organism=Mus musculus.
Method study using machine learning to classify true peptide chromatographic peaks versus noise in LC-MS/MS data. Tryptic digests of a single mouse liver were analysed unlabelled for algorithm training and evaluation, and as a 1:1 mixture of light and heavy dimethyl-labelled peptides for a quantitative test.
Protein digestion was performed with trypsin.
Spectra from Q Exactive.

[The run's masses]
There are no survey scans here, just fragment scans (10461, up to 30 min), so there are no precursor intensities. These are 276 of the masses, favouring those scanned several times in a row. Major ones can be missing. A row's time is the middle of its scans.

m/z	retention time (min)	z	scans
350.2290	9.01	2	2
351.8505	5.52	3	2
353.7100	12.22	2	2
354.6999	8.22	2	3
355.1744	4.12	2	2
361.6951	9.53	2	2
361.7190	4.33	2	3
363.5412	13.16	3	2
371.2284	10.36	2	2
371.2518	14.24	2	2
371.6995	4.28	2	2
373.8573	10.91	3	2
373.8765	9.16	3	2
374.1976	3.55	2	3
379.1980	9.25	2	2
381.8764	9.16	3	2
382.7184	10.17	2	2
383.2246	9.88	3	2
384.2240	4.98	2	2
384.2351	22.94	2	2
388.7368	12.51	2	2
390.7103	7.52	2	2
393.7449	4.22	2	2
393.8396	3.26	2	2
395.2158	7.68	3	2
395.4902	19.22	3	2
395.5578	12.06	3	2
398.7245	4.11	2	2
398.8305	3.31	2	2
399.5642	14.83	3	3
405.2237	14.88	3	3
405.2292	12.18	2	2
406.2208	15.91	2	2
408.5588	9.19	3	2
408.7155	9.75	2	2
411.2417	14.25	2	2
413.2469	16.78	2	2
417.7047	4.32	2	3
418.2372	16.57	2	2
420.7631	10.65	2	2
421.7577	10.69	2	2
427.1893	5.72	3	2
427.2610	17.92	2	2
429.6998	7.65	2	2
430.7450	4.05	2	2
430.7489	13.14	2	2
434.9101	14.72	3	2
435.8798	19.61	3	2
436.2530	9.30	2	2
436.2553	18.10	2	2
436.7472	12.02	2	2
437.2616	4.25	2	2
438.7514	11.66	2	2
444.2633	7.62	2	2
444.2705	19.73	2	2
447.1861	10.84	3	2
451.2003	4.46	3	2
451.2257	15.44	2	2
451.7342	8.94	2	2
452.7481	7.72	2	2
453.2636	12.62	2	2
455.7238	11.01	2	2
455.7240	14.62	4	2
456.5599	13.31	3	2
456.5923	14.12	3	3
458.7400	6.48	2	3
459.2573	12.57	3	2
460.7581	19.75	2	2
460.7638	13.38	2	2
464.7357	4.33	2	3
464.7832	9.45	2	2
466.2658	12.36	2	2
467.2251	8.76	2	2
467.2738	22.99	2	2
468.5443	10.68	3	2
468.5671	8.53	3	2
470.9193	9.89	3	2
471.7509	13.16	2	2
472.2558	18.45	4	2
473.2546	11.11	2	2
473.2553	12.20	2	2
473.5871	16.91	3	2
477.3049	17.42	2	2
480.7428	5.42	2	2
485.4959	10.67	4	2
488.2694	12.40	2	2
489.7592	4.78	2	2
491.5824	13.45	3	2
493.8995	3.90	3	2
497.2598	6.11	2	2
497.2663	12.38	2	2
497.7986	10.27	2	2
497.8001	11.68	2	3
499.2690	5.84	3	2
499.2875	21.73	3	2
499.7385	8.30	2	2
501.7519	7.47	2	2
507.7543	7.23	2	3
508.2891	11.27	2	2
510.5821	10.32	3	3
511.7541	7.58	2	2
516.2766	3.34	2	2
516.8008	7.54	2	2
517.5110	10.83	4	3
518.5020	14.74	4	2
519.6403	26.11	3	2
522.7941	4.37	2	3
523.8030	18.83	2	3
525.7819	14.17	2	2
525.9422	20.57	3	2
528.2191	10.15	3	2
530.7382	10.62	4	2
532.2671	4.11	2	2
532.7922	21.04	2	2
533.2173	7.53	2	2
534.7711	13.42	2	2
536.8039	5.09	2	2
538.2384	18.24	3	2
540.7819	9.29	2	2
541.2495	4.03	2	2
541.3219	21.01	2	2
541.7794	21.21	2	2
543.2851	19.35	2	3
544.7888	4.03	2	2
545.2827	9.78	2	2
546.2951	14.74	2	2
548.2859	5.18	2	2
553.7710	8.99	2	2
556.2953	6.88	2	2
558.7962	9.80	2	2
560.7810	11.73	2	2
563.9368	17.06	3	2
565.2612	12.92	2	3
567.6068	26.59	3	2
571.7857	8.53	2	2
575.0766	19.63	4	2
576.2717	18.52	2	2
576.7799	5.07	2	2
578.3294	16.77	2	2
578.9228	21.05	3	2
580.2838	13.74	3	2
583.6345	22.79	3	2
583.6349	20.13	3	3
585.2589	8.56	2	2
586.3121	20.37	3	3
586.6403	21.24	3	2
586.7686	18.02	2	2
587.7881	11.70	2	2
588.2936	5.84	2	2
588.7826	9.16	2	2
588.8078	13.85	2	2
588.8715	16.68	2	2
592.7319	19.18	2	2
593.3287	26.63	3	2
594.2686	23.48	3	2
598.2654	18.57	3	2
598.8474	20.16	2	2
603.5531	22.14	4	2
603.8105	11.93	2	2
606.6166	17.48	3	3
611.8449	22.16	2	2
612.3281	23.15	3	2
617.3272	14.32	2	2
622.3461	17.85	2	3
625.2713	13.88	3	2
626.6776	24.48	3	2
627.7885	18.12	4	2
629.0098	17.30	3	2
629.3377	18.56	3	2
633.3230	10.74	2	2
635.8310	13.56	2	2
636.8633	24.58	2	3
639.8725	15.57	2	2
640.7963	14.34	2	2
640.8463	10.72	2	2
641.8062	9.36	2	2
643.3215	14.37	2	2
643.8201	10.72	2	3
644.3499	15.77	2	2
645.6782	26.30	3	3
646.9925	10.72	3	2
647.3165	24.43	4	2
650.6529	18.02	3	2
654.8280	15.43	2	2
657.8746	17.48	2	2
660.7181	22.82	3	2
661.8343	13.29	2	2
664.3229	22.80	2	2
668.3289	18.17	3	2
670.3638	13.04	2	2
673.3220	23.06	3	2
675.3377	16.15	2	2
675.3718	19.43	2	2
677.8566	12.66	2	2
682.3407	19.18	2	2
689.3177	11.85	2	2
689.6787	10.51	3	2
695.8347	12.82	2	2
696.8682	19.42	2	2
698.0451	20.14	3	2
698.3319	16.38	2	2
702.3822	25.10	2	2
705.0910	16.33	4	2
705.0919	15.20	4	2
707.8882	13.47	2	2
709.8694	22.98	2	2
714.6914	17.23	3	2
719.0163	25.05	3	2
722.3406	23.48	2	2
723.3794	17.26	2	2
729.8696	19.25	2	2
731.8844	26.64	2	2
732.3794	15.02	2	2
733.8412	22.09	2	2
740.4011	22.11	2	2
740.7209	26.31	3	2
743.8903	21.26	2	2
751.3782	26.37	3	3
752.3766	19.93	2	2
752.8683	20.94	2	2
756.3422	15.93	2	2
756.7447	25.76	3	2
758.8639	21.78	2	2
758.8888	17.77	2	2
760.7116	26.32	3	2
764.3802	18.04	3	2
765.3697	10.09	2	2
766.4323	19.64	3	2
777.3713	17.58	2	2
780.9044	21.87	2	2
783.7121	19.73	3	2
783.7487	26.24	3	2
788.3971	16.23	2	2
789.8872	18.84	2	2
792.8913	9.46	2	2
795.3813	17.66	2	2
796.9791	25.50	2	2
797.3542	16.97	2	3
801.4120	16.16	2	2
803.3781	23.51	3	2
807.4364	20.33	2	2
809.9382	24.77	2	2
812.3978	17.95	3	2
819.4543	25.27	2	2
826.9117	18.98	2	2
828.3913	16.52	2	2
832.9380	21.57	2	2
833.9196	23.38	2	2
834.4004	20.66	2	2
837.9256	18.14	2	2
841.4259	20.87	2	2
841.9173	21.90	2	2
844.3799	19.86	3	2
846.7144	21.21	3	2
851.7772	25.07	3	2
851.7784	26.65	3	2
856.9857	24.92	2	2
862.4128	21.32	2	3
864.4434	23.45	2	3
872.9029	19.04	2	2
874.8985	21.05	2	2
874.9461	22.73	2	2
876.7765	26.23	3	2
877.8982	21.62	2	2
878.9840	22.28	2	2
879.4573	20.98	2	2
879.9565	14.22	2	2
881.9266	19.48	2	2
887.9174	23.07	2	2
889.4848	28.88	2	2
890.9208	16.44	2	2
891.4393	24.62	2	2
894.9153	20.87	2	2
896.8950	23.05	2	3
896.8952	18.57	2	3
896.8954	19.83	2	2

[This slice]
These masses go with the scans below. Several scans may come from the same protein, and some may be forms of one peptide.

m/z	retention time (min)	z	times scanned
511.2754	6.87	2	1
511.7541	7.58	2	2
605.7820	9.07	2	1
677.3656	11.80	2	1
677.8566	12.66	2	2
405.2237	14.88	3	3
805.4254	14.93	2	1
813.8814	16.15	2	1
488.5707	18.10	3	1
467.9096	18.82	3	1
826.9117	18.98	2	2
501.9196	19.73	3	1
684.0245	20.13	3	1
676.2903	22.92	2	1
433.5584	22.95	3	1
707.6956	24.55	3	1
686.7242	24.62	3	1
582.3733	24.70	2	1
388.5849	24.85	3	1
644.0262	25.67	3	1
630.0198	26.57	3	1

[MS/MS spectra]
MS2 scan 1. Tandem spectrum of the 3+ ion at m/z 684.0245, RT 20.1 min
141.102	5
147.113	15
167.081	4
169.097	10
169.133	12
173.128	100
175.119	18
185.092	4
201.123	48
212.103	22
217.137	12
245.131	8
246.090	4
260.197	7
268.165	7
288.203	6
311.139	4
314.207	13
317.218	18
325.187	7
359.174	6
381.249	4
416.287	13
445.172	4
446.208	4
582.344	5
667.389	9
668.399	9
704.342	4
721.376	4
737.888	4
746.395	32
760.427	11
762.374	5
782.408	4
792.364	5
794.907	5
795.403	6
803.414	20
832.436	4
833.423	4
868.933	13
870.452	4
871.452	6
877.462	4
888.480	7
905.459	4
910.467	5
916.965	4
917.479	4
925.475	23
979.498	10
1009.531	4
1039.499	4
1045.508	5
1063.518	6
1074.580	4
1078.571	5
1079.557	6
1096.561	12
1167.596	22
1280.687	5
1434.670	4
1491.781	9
Rank 1: TVLMNPNIASVQTNEVGLK with a sodium ion in place of a proton (+21.982 Da); the site is not settled (confidence 90%)
From: Carbamoyl-phosphate synthase [ammonia], mitochondrial (Cps1, Q8C196)
Fragment ions: y1 147.113, y2 260.197, y3 317.218, y4 416.287, y7 782.408, y8 910.467, y9 1009.531, y10 1096.561, y11 1167.596, y12 1280.687, y14 1491.781, y14(2+) 746.395, y15(2+) 803.414, y16(2+) 868.933, y17(2+) 925.475, b2 201.123, b3 314.207, y15-NH3(2+) 794.907, y17-NH3(2+) 916.965, a2 173.128, internal NP 212.103, internal LM-CO 217.137, internal LM 245.131, internal MN 246.090, internal PNI 325.187, internal LMN 359.174, y15-NH3(2+) M+1 795.403

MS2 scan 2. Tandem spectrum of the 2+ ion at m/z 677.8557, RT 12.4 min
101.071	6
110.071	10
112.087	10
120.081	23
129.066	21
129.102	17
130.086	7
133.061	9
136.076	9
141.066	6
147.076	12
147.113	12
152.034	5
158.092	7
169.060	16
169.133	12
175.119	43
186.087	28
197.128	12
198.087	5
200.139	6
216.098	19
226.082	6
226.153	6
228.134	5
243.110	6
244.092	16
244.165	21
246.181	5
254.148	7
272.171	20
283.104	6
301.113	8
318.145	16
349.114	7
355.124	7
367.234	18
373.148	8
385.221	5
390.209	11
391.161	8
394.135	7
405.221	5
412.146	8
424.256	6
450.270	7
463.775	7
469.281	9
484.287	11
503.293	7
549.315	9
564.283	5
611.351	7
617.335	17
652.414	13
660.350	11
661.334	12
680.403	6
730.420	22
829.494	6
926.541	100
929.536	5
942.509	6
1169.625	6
Rank 1: GQN[Deamidated]QPVLNITNR (confidence 99%)
From: Carbamoyl-phosphate synthase [ammonia], mitochondrial (Cps1, Q8C196)
Fragment ions: y1 175.119, y3 390.209, y4 503.293, y5 617.335, y6 730.420, y7 829.494, y8 926.541, y8(2+) 463.775, y10 1169.625, b2 186.087, b3 301.113, b2-NH3 169.060, b3-H2O 283.104, b4-NH3 412.146, a2 158.092, internal PVLN 424.256, imm Q 101.071, imm R-NH3 112.087

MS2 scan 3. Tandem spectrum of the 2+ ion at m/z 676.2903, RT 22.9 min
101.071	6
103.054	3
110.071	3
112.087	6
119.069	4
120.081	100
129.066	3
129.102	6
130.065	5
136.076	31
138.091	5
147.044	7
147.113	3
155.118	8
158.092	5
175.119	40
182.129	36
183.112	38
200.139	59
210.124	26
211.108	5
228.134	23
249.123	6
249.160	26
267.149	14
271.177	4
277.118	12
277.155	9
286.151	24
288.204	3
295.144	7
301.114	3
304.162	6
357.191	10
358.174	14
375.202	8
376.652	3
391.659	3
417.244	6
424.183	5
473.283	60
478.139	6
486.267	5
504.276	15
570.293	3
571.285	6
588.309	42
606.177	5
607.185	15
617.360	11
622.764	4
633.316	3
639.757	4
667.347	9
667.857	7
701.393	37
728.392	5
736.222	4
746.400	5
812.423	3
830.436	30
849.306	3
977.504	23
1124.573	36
Rank 1: LYFEELSLER with an iron(III) ion in place of three protons (+52.911 Da); the site is not settled (confidence 90%)
From: Carbamoyl-phosphate synthase [ammonia], mitochondrial (Cps1, Q8C196)
Fragment ions: y1 175.119, y2 304.162, y3 417.244, y4 504.276, y5 617.360, y6 746.400, b2 277.155, b4 606.177, y1-NH3 158.092, y2-H2O 286.151, y4-H2O 486.267, y6-H2O 728.392, a2 249.160, imm R-NH3 112.087, imm F 120.081, imm Y 136.076

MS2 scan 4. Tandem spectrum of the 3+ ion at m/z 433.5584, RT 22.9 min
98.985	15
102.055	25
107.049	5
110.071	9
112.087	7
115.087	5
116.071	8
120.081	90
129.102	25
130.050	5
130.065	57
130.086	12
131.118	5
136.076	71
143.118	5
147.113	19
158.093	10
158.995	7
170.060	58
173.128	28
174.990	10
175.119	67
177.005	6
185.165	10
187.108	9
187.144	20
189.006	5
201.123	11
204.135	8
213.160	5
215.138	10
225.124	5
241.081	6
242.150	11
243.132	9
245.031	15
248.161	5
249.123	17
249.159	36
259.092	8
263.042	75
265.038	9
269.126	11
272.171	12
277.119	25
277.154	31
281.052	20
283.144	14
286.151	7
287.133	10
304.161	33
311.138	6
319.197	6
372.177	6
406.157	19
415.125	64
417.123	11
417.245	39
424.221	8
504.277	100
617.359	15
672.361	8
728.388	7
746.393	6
Against scan 3, the neutral mass is about 52.91 Da lighter. Shared peaks include scan 3's b2, y1, y2, y3, y4 and y5.
Rank 1: LYFEELSLER (confidence 99%)
From: Carbamoyl-phosphate synthase [ammonia], mitochondrial (Cps1, Q8C196)
Fragment ions: y1 175.119, y2 304.161, y3 417.245, y4 504.277, y5 617.359, b2 277.154, b3 424.221, y1-NH3 158.093, y2-H2O 286.151, y2-NH3 287.133, y6-H2O 728.388, a2 249.159, internal LS-CO 173.128, internal LS 201.123, internal EL-CO 215.138, internal EL-H2O 225.124, internal EE-H2O 241.081, internal EL 243.132, internal FE-CO 249.123, internal EE 259.092, internal FE 277.119, internal YF-CO 283.144, internal YF 311.138, internal EEL 372.177, internal FEE 406.157, imm E 102.055, imm R-NH3 112.087, imm F 120.081, imm Y 136.076

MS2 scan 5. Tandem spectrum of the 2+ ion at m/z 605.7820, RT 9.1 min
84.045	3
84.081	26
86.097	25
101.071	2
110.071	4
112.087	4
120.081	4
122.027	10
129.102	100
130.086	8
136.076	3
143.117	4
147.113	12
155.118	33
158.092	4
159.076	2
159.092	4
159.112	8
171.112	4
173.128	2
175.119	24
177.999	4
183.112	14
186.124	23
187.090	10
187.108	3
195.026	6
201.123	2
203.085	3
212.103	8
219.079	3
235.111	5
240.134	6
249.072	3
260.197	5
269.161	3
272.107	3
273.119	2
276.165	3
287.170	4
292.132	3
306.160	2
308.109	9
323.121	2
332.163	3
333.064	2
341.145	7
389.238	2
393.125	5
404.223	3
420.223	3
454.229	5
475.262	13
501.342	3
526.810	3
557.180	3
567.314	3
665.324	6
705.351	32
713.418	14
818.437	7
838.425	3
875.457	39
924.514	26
Rank 1: C[Cysteinyl]LGLTEAQTR (confidence 85%)
From: Carbamoyl-phosphate synthase [ammonia], mitochondrial (Cps1, Q8C196)
Fragment ions: y1 175.119, y2 276.165, y3 404.223, y4 475.262, y6 705.351, y7 818.437, y8 875.457, b3 393.125, y1-NH3 158.092, a1 195.026, a2 308.109, imm E-H2O 84.045, imm L/I 86.097, imm Q 101.071, imm R-NH3 112.087

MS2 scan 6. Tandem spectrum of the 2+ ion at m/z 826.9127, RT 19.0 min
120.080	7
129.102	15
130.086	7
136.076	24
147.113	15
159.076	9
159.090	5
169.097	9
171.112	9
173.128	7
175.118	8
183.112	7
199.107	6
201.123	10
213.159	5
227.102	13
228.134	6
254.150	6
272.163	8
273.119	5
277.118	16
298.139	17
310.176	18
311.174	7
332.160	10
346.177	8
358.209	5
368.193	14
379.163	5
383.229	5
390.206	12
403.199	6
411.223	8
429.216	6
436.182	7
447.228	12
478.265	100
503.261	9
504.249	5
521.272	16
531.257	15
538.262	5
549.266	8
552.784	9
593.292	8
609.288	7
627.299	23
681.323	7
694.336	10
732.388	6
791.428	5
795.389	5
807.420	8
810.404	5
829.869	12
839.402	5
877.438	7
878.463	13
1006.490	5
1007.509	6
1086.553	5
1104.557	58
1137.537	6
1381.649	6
Rank 1: TGLGGYPEALTDPAYK (confidence 99%)
From: Carbamoyl-phosphate synthase [ammonia], mitochondrial (Cps1, Q8C196)
Fragment ions: y1 147.113, y2 310.176, y4 478.265, y5 593.292, y6 694.336, y7 807.420, y8 878.463, y9 1007.509, y9(2+) 504.249, y10 1104.557, y10(2+) 552.784, y13 1381.649, b2 159.076, b3 272.163, b6 549.266, y1-H2O 129.102, y1-NH3 130.086, y10-H2O 1086.553, b3-H2O 254.150, b4-H2O 311.174, b5-H2O 368.193, b6-H2O 531.257, a6 521.272, internal PA 169.097, internal GL 171.112, internal PE-CO 199.107, internal PE 227.102, internal GLG 228.134, internal PEA 298.139, internal PAY 332.160, internal PEAL 411.223, internal PEALTD 627.299, imm Y 136.076

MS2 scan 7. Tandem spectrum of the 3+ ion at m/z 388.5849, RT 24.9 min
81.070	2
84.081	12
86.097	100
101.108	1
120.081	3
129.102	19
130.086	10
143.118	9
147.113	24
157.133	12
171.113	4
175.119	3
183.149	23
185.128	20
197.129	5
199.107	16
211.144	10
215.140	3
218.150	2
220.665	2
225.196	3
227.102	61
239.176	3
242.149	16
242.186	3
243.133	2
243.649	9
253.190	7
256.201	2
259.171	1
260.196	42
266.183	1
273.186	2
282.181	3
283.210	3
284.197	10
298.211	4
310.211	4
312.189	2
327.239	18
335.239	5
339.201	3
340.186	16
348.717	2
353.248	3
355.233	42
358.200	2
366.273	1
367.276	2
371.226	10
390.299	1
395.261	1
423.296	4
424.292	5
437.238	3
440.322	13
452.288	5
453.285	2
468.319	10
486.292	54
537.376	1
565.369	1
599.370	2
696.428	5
Rank 1: IALGIPLPEIK (confidence 99%)
From: Carbamoyl-phosphate synthase [ammonia], mitochondrial (Cps1, Q8C196)
Fragment ions: y1 147.113, y2 260.196, y4 486.292, y4(2+) 243.649, y5 599.370, y6 696.428, y6(2+) 348.717, b2 185.128, b3 298.211, b4 355.233, b5 468.319, b6 565.369, y1-H2O 129.102, y1-NH3 130.086, y2-H2O 242.186, y3-H2O 371.226, a2 157.133, a4 327.239, a5 440.322, a6 537.376, internal LG-CO 143.118, internal LG 171.113, internal IP-CO 183.149, internal PE-CO 199.107, internal IP 211.144, internal EI-CO 215.140, internal PE 227.102, internal ALG 242.149, internal EI 243.133, internal LGI 284.197, internal LPE 340.186, internal PLPE 437.238, imm K-NH3 84.081, imm L/I 86.097, imm K 101.108

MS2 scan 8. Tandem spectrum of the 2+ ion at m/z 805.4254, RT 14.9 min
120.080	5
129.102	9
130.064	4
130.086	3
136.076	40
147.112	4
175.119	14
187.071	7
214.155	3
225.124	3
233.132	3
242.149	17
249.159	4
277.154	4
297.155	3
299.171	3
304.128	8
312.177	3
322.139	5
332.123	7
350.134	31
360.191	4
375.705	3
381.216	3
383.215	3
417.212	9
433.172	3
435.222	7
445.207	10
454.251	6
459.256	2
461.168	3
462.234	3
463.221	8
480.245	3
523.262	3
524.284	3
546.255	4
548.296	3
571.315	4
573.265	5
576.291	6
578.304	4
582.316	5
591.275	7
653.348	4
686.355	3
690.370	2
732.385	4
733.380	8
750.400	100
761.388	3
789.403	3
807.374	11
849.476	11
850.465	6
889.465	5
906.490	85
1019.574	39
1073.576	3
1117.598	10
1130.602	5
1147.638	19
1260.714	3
Rank 1: EGYLQIGVPAQAAHR (confidence 99%)
From: Liver carboxylesterase 1 (Ces1, Q8VCC2)
Fragment ions: y1 175.119, y2 312.177, y3 383.215, y4 454.251, y5 582.316, y6 653.348, y7 750.400, y7(2+) 375.705, y8 849.476, y9 906.490, y10 1019.574, y11 1147.638, y12 1260.714, b2 187.071, b3 350.134, b4 463.221, b5 591.275, b7 761.388, y7-NH3 733.380, y9-NH3 889.465, y11-NH3 1130.602, y14-NH3(2+) 732.385, b3-H2O 332.123, b4-H2O 445.207, b5-H2O 573.265, b6-H2O 686.355, a3 322.139, a4 435.222, internal LQ-CO 214.155, internal LQ 242.149, internal YL-CO 249.159, internal YL 277.154, internal PAQ 297.155, internal QIG 299.171, internal GYLQ 462.234, internal PAQAAH 576.291, imm Y 136.076

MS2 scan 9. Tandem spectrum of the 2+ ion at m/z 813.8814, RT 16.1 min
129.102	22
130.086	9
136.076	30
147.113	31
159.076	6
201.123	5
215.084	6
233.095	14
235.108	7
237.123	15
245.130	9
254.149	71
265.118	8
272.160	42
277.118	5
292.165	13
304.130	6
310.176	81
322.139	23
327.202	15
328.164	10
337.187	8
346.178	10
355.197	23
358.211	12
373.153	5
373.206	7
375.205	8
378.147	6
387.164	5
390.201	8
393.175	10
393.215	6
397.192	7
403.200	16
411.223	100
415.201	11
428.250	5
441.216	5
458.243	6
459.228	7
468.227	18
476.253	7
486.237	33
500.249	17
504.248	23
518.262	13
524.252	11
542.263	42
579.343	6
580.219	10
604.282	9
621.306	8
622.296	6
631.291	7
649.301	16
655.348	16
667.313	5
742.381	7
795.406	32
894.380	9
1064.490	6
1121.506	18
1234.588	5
Rank 1: SAYALGGLGSGIC[Cysteinyl]PNK (confidence 90%)
From: Carbamoyl-phosphate synthase [ammonia], mitochondrial (Cps1, Q8C196)
Fragment ions: y1 147.113, y3 358.211, y4 580.219, y8 894.380, y10 1064.490, y11 1121.506, y12 1234.588, b2 159.076, b3 322.139, b4 393.175, y1-H2O 129.102, y1-NH3 130.086, b3-H2O 304.130, imm Y 136.076

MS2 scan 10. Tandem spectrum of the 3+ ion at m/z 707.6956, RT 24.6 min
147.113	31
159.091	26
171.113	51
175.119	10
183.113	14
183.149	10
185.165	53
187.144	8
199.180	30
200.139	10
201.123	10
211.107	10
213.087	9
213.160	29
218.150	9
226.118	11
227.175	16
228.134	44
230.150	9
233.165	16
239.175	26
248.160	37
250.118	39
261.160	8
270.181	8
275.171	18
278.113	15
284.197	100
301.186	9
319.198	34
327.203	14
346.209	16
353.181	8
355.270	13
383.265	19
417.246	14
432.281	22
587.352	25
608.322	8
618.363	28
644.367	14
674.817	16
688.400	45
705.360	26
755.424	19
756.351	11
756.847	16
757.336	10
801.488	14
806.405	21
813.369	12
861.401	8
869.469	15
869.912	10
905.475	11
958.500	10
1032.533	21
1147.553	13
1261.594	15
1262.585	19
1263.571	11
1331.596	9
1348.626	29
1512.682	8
Rank 1: GLLVLNYSNDYNHWLATK (confidence 99%)
From: Carbamoyl-phosphate synthase [ammonia], mitochondrial (Cps1, Q8C196)
Fragment ions: y1 147.113, y2 248.160, y3 319.198, y4 432.281, y5 618.363, y6 755.424, y7 869.469, y8 1032.533, y9 1147.553, y10 1261.594, y11 1348.626, y11(2+) 674.817, y12(2+) 756.351, y13(2+) 813.369, y14(2+) 869.912, b2 171.113, b3 284.197, b4 383.265, y2-H2O 230.150, y3-H2O 301.186, y11-NH3 1331.596, y14-NH3(2+) 861.401, a4 355.270, internal LV-CO 185.165, internal LL-CO 199.180, internal LN-CO 200.139, internal LV 213.160, internal LL 227.175, internal LN 228.134, internal NY-CO 250.118, internal NY 278.113, internal VLN 327.203, imm W 159.091, y12(2+) M+1 756.847

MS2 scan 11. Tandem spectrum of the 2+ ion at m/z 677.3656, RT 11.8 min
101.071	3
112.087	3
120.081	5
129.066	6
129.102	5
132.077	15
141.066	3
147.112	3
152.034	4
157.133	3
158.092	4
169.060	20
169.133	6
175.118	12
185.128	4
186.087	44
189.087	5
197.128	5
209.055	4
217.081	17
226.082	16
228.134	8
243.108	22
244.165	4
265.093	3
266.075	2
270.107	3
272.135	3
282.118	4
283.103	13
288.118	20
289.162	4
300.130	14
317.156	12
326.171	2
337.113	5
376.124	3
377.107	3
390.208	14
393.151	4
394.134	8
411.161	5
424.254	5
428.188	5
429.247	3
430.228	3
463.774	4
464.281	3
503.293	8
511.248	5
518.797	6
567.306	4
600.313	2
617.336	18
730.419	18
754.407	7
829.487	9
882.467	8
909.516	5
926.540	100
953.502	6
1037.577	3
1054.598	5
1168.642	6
Compared with scan 2, this peptide measures about 0.98 Da lighter. Recurring here: scan 2's y1, y3, y4, y5, y6, y7, y8 and y8(2+). Shifted by that mass: that scan's b3 to 300.130, y10 to 1168.642.
Rank 1: GQNQPVLNITNR (confidence 99%)
From: Carbamoyl-phosphate synthase [ammonia], mitochondrial (Cps1, Q8C196)
Fragment ions: y1 175.118, y2 289.162, y3 390.208, y4 503.293, y5 617.336, y6 730.419, y7 829.487, y8 926.540, y8(2+) 463.774, y9 1054.598, y10 1168.642, b2 186.087, b3 300.130, b4 428.188, y5-NH3 600.313, y8-NH3 909.516, y9-NH3 1037.577, y9-H2O(2+) 518.797, b2-NH3 169.060, b3-H2O 282.118, b3-NH3 283.103, b4-NH3 411.161, a2 158.092, a3 272.135, internal PV-CO 169.133, internal PV 197.128, internal LN 228.134, internal QN 243.108, internal PVLN 424.254, imm Q 101.071, imm R-NH3 112.087

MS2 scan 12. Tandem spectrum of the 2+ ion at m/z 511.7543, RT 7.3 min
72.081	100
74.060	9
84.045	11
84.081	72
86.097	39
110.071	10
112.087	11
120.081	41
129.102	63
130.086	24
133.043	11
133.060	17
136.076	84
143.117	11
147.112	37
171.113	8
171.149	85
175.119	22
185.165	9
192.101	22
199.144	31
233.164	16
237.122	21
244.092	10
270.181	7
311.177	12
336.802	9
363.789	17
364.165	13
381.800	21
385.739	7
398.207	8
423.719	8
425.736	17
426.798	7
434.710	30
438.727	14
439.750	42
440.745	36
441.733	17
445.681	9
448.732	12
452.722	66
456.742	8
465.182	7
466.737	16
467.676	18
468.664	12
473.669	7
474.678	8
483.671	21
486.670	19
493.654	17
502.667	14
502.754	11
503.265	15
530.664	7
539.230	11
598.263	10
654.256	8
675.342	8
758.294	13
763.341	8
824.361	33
Rank 1: VVAVDC[Cysteinyl]GIK (confidence 70%)
From: Carbamoyl-phosphate synthase [ammonia], mitochondrial (Cps1, Q8C196), if the peptide is right
Fragment ions: y1 147.112, y4 539.230, y5 654.256, y7 824.361, b2 199.144, b3 270.181, y1-H2O 129.102, y1-NH3 130.086, a2 171.149, imm V 72.081, imm K-NH3 84.081, imm L/I 86.097

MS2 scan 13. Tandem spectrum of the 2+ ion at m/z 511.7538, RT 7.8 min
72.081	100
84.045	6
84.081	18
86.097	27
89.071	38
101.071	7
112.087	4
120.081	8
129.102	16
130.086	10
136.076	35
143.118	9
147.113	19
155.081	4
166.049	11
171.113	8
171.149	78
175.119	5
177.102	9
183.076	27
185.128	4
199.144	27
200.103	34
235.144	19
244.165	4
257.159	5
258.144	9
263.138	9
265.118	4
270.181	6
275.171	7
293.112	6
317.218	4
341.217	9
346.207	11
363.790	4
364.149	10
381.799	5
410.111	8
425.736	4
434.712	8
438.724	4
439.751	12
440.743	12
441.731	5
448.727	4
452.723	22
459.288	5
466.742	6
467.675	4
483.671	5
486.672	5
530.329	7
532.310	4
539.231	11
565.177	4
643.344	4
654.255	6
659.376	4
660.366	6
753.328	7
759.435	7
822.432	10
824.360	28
Rank 1: VVAVDC[Cysteinyl]GIK (confidence 90%)
From: Carbamoyl-phosphate synthase [ammonia], mitochondrial (Cps1, Q8C196)
Fragment ions: y1 147.113, y3 317.218, y4 539.231, y5 654.255, y6 753.328, y7 824.360, b2 199.144, b3 270.181, y1-H2O 129.102, y1-NH3 130.086, a2 171.149, imm V 72.081, imm K-NH3 84.081, imm L/I 86.097

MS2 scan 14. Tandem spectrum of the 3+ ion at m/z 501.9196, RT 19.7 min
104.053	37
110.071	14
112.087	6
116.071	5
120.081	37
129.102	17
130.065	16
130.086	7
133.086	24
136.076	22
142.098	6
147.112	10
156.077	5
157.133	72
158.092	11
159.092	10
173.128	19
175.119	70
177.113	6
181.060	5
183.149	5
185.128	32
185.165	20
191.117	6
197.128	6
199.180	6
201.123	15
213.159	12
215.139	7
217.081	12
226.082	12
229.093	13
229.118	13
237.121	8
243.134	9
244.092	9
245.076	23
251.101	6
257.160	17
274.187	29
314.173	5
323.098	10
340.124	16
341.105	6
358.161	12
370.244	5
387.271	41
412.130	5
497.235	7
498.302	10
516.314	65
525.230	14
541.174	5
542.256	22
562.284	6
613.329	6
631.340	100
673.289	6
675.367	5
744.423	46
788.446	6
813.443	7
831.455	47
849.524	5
Rank 1: ALENNMSLDEIVR (confidence 99%)
From: Carbamoyl-phosphate synthase [ammonia], mitochondrial (Cps1, Q8C196)
Fragment ions: y1 175.119, y2 274.187, y3 387.271, y4 516.314, y5 631.340, y6 744.423, y7 831.455, b2 185.128, b3 314.173, b5 542.256, b6 673.289, y1-NH3 158.092, y2-NH3 257.160, y3-NH3 370.244, y4-H2O 498.302, y5-H2O 613.329, y7-H2O 813.443, b5-NH3 525.230, a2 157.133, internal SL-CO 173.128, internal IV-CO 185.165, internal SL 201.123, internal IV 213.159, internal LE-CO 215.139, internal DE-CO 217.081, internal EN-H2O 226.082, internal NN 229.093, internal LD 229.118, internal LE 243.134, internal EN 244.092, internal DE 245.076, internal LDE 358.161, imm M 104.053, imm R-NH3 112.087

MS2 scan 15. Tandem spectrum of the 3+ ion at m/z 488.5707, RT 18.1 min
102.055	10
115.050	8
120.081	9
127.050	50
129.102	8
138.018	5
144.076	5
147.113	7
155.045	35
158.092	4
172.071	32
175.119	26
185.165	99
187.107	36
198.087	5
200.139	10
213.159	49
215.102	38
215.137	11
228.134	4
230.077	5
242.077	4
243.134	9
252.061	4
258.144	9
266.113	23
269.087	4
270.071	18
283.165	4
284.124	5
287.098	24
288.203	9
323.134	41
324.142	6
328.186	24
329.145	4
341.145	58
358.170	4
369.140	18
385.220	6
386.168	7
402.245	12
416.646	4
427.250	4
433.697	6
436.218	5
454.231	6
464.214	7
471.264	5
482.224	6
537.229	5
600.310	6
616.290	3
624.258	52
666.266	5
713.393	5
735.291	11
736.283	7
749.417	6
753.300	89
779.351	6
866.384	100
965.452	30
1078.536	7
Rank 1: GNDVLVIEC[Cysteinyl]NLR (confidence 90%)
From: Carbamoyl-phosphate synthase [ammonia], mitochondrial (Cps1, Q8C196)
Fragment ions: y1 175.119, y2 288.203, y3 402.245, y4 624.258, y5 753.300, y6 866.384, y6(2+) 433.697, y7 965.452, y8 1078.536, b2 172.071, b3 287.098, b4 386.168, y1-NH3 158.092, y3-NH3 385.220, y5-H2O 735.291, b2-NH3 155.045, b3-H2O 269.087, b3-NH3 270.071, b4-NH3 369.140, b5-NH3 482.224, a2 144.076, a4 358.170, internal VL-CO 185.165, internal DV-CO 187.107, internal NL-CO 200.139, internal VL 213.159, internal DV 215.102, internal IE-CO 215.137, internal NL 228.134, internal ND 230.077, internal IE 243.134, internal DVL 328.186, internal NDV 329.145, imm E 102.055

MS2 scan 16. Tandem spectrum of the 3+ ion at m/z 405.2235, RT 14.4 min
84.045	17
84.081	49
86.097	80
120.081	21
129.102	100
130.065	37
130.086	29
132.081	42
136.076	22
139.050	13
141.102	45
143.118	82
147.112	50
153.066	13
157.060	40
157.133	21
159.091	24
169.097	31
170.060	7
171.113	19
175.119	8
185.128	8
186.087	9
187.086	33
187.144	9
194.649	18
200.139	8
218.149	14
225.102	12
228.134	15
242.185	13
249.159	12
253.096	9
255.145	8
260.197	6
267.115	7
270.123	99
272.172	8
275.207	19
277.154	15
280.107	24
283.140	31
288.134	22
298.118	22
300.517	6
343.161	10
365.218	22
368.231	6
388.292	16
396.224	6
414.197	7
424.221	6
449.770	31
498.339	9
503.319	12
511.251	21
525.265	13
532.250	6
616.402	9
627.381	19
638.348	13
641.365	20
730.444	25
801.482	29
Rank 1: EWPANLDLKK (confidence 99%)
From: Carbamoyl-phosphate synthase [ammonia], mitochondrial (Cps1, Q8C196)
Fragment ions: y1 147.112, y2 275.207, y3 388.292, y3(2+) 194.649, y4 503.319, y5 616.402, y6 730.444, y7 801.482, y8(2+) 449.770, y1-H2O 129.102, y1-NH3 130.086, b2-H2O 298.118, a2 288.134, internal PAN 283.140, internal NLD 343.161, internal PANL 396.224, internal ANLD 414.197, internal PANLD 511.251, imm E-H2O 84.045, imm K-NH3 84.081, imm L/I 86.097, imm W 159.091

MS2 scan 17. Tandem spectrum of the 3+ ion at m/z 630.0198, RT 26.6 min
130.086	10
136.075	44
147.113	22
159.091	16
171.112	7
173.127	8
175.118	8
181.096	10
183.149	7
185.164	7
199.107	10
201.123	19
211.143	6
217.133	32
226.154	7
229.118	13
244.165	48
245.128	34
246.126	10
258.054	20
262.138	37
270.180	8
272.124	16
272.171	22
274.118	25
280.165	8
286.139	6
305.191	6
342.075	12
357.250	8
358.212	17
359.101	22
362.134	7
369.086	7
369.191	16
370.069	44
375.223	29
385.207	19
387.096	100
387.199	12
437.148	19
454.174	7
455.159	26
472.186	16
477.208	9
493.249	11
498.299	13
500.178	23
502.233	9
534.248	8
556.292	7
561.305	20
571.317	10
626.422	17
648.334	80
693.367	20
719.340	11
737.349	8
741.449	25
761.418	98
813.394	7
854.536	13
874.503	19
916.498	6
Rank 1: ESYPFLPTVIDGVLLPK (confidence 90%)
From: Liver carboxylesterase 1 (Ces1, Q8VCC2)
Fragment ions: y1 147.113, y2 244.165, y3 357.250, y6 626.422, y7 741.449, y8 854.536, b6 737.349, y1-NH3 130.086, y2-H2O 226.154, b3-H2O 362.134, b6-H2O 719.340, imm Y 136.075

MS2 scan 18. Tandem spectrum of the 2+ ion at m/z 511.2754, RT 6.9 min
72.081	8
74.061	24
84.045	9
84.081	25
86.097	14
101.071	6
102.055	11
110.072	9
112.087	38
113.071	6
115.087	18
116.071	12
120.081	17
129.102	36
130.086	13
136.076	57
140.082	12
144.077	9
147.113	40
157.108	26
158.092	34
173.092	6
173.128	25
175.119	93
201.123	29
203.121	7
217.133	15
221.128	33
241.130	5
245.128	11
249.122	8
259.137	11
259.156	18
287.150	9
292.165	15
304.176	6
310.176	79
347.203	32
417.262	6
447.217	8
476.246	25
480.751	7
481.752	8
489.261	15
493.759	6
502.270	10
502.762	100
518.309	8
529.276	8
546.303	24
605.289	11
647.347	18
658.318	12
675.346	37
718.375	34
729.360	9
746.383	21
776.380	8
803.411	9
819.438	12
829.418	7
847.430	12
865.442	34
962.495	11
Rank 1: RFLEEATR (confidence 99%)
From: Carbamoyl-phosphate synthase [ammonia], mitochondrial (Cps1, Q8C196)
Fragment ions: y1 175.119, y3 347.203, y4 476.246, y5 605.289, y6 718.375, y7 865.442, b2 304.176, b3 417.262, b4 546.303, b5 675.346, b6 746.383, b7 847.430, y1-H2O 157.108, y1-NH3 158.092, y2-NH3 259.137, b2-NH3 287.150, b4-NH3 529.276, b5-NH3 658.318, b6-NH3 729.360, b7-H2O 829.418, a4 518.309, a5 647.347, a7 819.438, parent-H2O(2+) 502.270, parent-NH3(2+) 502.762, internal AT 173.092, imm T 74.061, imm E-H2O 84.045, imm L/I 86.097, imm E 102.055, imm R-NH3 112.087, imm F 120.081

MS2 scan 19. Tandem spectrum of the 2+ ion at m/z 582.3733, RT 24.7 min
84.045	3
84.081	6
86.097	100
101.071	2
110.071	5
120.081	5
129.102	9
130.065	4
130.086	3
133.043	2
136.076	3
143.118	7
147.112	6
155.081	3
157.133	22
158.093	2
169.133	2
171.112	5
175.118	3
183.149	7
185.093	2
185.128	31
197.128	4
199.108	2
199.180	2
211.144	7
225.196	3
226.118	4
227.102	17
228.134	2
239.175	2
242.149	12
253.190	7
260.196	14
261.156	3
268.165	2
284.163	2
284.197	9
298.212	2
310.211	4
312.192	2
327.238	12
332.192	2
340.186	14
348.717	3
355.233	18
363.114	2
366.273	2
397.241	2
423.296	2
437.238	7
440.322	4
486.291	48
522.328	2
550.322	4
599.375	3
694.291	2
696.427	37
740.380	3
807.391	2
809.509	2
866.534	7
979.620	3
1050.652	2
Same neutral mass as scan 7, at another charge and at about the same time. Shared peaks include that scan's b3, b4, y1, y2, y4, y5, y6 and y6(2+).
Rank 1: IALGIPLPEIK (confidence 99%)
From: Carbamoyl-phosphate synthase [ammonia], mitochondrial (Cps1, Q8C196)
Fragment ions: y1 147.112, y2 260.196, y4 486.291, y5 599.375, y6 696.427, y6(2+) 348.717, y7 809.509, y8 866.534, y9 979.620, y10 1050.652, b2 185.128, b3 298.212, b4 355.233, y1-H2O 129.102, y1-NH3 130.086, a2 157.133, a4 327.238, internal LG-CO 143.118, internal LG 171.112, internal IP-CO 183.149, internal PE-CO 199.108, internal IP 211.144, internal PE 227.102, internal ALG 242.149, internal GIP 268.165, internal LGI 284.197, internal LPE 340.186, internal PLPE 437.238, internal PLPEI 550.322, imm E-H2O 84.045, imm K-NH3 84.081, imm L/I 86.097

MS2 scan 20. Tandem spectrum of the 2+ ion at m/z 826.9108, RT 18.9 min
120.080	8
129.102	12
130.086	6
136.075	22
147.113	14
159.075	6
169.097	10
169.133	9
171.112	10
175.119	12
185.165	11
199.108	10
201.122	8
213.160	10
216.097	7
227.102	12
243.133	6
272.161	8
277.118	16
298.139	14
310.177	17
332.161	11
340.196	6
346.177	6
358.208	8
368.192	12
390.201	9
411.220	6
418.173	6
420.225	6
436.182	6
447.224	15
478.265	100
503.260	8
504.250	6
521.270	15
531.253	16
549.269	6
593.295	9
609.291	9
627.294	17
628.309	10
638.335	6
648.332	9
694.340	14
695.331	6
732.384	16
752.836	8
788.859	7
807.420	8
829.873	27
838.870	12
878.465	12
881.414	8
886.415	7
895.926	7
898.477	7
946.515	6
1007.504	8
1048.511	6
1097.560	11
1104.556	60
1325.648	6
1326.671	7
Same precursor as scan 6 and at about the same time. The peaks in common include scan 6's y4, y5, y6, y7, y8, y9, y9(2+) and y10.
Rank 1: TGLGGYPEALTDPAYK (confidence 99%)
From: Carbamoyl-phosphate synthase [ammonia], mitochondrial (Cps1, Q8C196)
Fragment ions: y1 147.113, y2 310.177, y4 478.265, y5 593.295, y6 694.340, y7 807.420, y8 878.465, y9 1007.504, y9(2+) 504.250, y10 1104.556, b2 159.075, b3 272.161, b6 549.269, y1-H2O 129.102, y1-NH3 130.086, b5-H2O 368.192, b6-H2O 531.253, b7-H2O 628.309, b14-H2O 1325.648, a6 521.270, internal PA 169.097, internal GL 171.112, internal PE-CO 199.108, internal PE 227.102, internal PEA 298.139, internal PAY 332.161, internal PEAL 411.220, internal PEALTD 627.294, imm Y 136.075

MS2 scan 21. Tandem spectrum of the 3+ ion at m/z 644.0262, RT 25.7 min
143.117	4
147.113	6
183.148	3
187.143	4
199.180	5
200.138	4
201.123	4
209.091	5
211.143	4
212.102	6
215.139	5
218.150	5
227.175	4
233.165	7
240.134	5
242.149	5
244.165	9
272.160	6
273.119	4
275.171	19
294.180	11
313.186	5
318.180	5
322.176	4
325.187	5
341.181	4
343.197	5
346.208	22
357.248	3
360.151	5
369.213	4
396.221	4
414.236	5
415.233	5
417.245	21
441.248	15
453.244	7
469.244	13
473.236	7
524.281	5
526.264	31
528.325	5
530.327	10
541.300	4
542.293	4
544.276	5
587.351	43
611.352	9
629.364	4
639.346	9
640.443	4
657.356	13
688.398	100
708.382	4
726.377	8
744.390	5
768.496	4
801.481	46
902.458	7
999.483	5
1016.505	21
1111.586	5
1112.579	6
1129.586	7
Rank 1: EPLFGISTGNIITGLAAGAK (confidence 99%)
From: Carbamoyl-phosphate synthase [ammonia], mitochondrial (Cps1, Q8C196)
Fragment ions: y1 147.113, y2 218.150, y3 275.171, y4 346.208, y5 417.245, y6 530.327, y7 587.351, y7(2+) 294.180, y8 688.398, y9 801.481, b5 544.276, b6 657.356, b7 744.390, b9 902.458, b10 1016.505, b11 1129.586, y2-H2O 200.138, y2-NH3 201.123, b2-H2O 209.091, b3-H2O 322.176, b4-H2O 469.244, b5-H2O 526.264, b6-H2O 639.346, b7-H2O 726.377, b10-NH3 999.483, b11-H2O 1111.586, a6 629.364, internal PL-CO 183.148, internal IT-CO 187.143, internal II-CO 199.180, internal PL 211.143, internal IT 215.139, internal II 227.175, internal GLA 242.149, internal ITG 272.160, internal TGN 273.119, internal GLAA 313.186, internal LFG 318.180, internal TGLA 343.197, internal STGN 360.151, internal PLFG 415.233

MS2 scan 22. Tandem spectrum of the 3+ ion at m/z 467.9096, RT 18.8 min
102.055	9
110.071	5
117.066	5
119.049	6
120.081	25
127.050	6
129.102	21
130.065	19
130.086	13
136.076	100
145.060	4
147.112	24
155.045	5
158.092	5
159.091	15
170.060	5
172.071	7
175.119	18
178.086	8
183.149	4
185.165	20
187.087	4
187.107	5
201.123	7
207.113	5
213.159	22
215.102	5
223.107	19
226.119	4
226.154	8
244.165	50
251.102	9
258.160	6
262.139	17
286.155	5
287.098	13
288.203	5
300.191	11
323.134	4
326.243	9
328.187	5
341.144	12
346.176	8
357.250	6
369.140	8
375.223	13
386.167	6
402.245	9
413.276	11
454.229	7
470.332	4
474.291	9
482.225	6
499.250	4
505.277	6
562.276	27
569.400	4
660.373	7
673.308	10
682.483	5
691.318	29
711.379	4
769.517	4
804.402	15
Against scan 15, the neutral mass is about 61.98 Da lighter. Recurring here: scan 15's b2, b3, b4, y1, y2 and y3. Shifted by that mass: scan 15's y4 to 562.276, y5 to 691.318, y6 to 804.402.
Rank 1: GNDVLVIEC[Carbamidomethyl]NLR (confidence 99%)
From: Carbamoyl-phosphate synthase [ammonia], mitochondrial (Cps1, Q8C196)
Fragment ions: y1 175.119, y2 288.203, y3 402.245, y4 562.276, y5 691.318, y6 804.402, b2 172.071, b3 287.098, b4 386.167, b5 499.250, y1-NH3 158.092, y5-H2O 673.308, b2-NH3 155.045, b4-NH3 369.140, b5-NH3 482.225, internal LVI 326.243, internal DVL 328.187, imm E 102.055

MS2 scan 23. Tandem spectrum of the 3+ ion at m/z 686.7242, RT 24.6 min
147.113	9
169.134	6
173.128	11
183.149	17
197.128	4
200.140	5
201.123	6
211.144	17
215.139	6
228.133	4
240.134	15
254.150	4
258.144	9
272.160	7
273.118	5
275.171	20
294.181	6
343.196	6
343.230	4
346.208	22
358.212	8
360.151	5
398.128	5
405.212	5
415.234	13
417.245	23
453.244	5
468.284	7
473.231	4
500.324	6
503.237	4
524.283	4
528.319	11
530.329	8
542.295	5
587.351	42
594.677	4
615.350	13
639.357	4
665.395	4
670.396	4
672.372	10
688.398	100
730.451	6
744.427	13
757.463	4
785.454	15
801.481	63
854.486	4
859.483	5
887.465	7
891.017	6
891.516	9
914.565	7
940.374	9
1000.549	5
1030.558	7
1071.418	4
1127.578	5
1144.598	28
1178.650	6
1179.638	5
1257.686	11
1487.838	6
Relative to scan 21, the neutral mass is about 128.09 Da heavier. Recurring here: that scan's y3, y4, y5, y6, y7, y7(2+), y8 and y9. Shifted by that mass: that scan's b5 to 672.372 (b6 here), b6 to 785.454 (b7 here), b9 to 1030.558 (b10 here), b10 to 1144.598 (b11 here), b11 to 1257.686 (b12 here).
Rank 1: KEPLFGISTGNIITGLAAGAK (confidence 99%)
From: Carbamoyl-phosphate synthase [ammonia], mitochondrial (Cps1, Q8C196)
Fragment ions: y1 147.113, y3 275.171, y4 346.208, y5 417.245, y6 530.329, y7 587.351, y7(2+) 294.181, y8 688.398, y9 801.481, y10 914.565, b2 258.144, b4 468.284, b5 615.350, b6 672.372, b7 785.454, b10 1030.558, b11 1144.598, b12 1257.686, y2-H2O 200.140, y2-NH3 201.123, b2-H2O 240.134, b11-NH3 1127.578, a7 757.463, internal PL-CO 183.149, internal IT-H2O 197.128, internal PL 211.144, internal IT 215.139, internal NI 228.133, internal ITG-H2O 254.150, internal ITG 272.160, internal TGN 273.118, internal TGLA 343.196, internal PLF 358.212, internal STGN 360.151, internal FGIS 405.212, internal PLFG 415.234, internal PLFGI 528.319

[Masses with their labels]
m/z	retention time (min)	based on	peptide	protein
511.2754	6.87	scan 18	RFLEEATR	Cps1
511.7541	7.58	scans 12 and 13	VVAVDC[Cysteinyl]GIK	Cps1
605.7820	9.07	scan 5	C[Cysteinyl]LGLTEAQTR	Cps1
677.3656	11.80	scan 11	GQNQPVLNITNR	Cps1
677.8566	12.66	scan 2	GQN[Deamidated]QPVLNITNR	Cps1
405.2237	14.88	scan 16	EWPANLDLKK	Cps1
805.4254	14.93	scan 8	EGYLQIGVPAQAAHR	Ces1
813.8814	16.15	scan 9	SAYALGGLGSGIC[Cysteinyl]PNK	Cps1
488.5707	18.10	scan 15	GNDVLVIEC[Cysteinyl]NLR	Cps1
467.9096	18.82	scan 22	GNDVLVIEC[Carbamidomethyl]NLR	Cps1
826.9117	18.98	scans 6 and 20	TGLGGYPEALTDPAYK	Cps1
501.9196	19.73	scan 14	ALENNMSLDEIVR	Cps1
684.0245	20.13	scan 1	TVLMNPNIASVQTNEVGLK plus a sodium ion in place of a proton (+21.982 Da), site not determined	Cps1
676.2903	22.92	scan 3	LYFEELSLER + an iron(III) ion in place of three protons (+52.911 Da) (site open)	Cps1
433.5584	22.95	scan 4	LYFEELSLER	Cps1
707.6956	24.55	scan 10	GLLVLNYSNDYNHWLATK	Cps1
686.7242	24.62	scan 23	KEPLFGISTGNIITGLAAGAK	Cps1
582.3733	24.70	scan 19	IALGIPLPEIK	Cps1
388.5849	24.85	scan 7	IALGIPLPEIK	Cps1
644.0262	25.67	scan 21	EPLFGISTGNIITGLAAGAK	Cps1
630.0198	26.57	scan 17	ESYPFLPTVIDGVLLPK	Ces1

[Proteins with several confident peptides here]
- Scans 1, 2, 3, 4, 5, 6, 7, 9, 10, 11, 13, 14, 15, 16, 18, 19, 20, 21, 22 and 23: 15 peptides of Carbamoyl-phosphate synthase [ammonia], mitochondrial (Cps1, Q8C196). These scans cover residues 75-90, 130-147, 220-228, 287-307, 317-328, 459-477, 588-603, 741-751, 832-841, 857-869, 920-929, 1030-1039, 1150-1157 and 1248-1259 of its 1500 residues. Scan 12 may belong here too.
- Scans 8 and 17: 2 peptides of Liver carboxylesterase 1 (Ces1, Q8VCC2). These scans cover residues 313-329 and 522-536 of its 565 residues.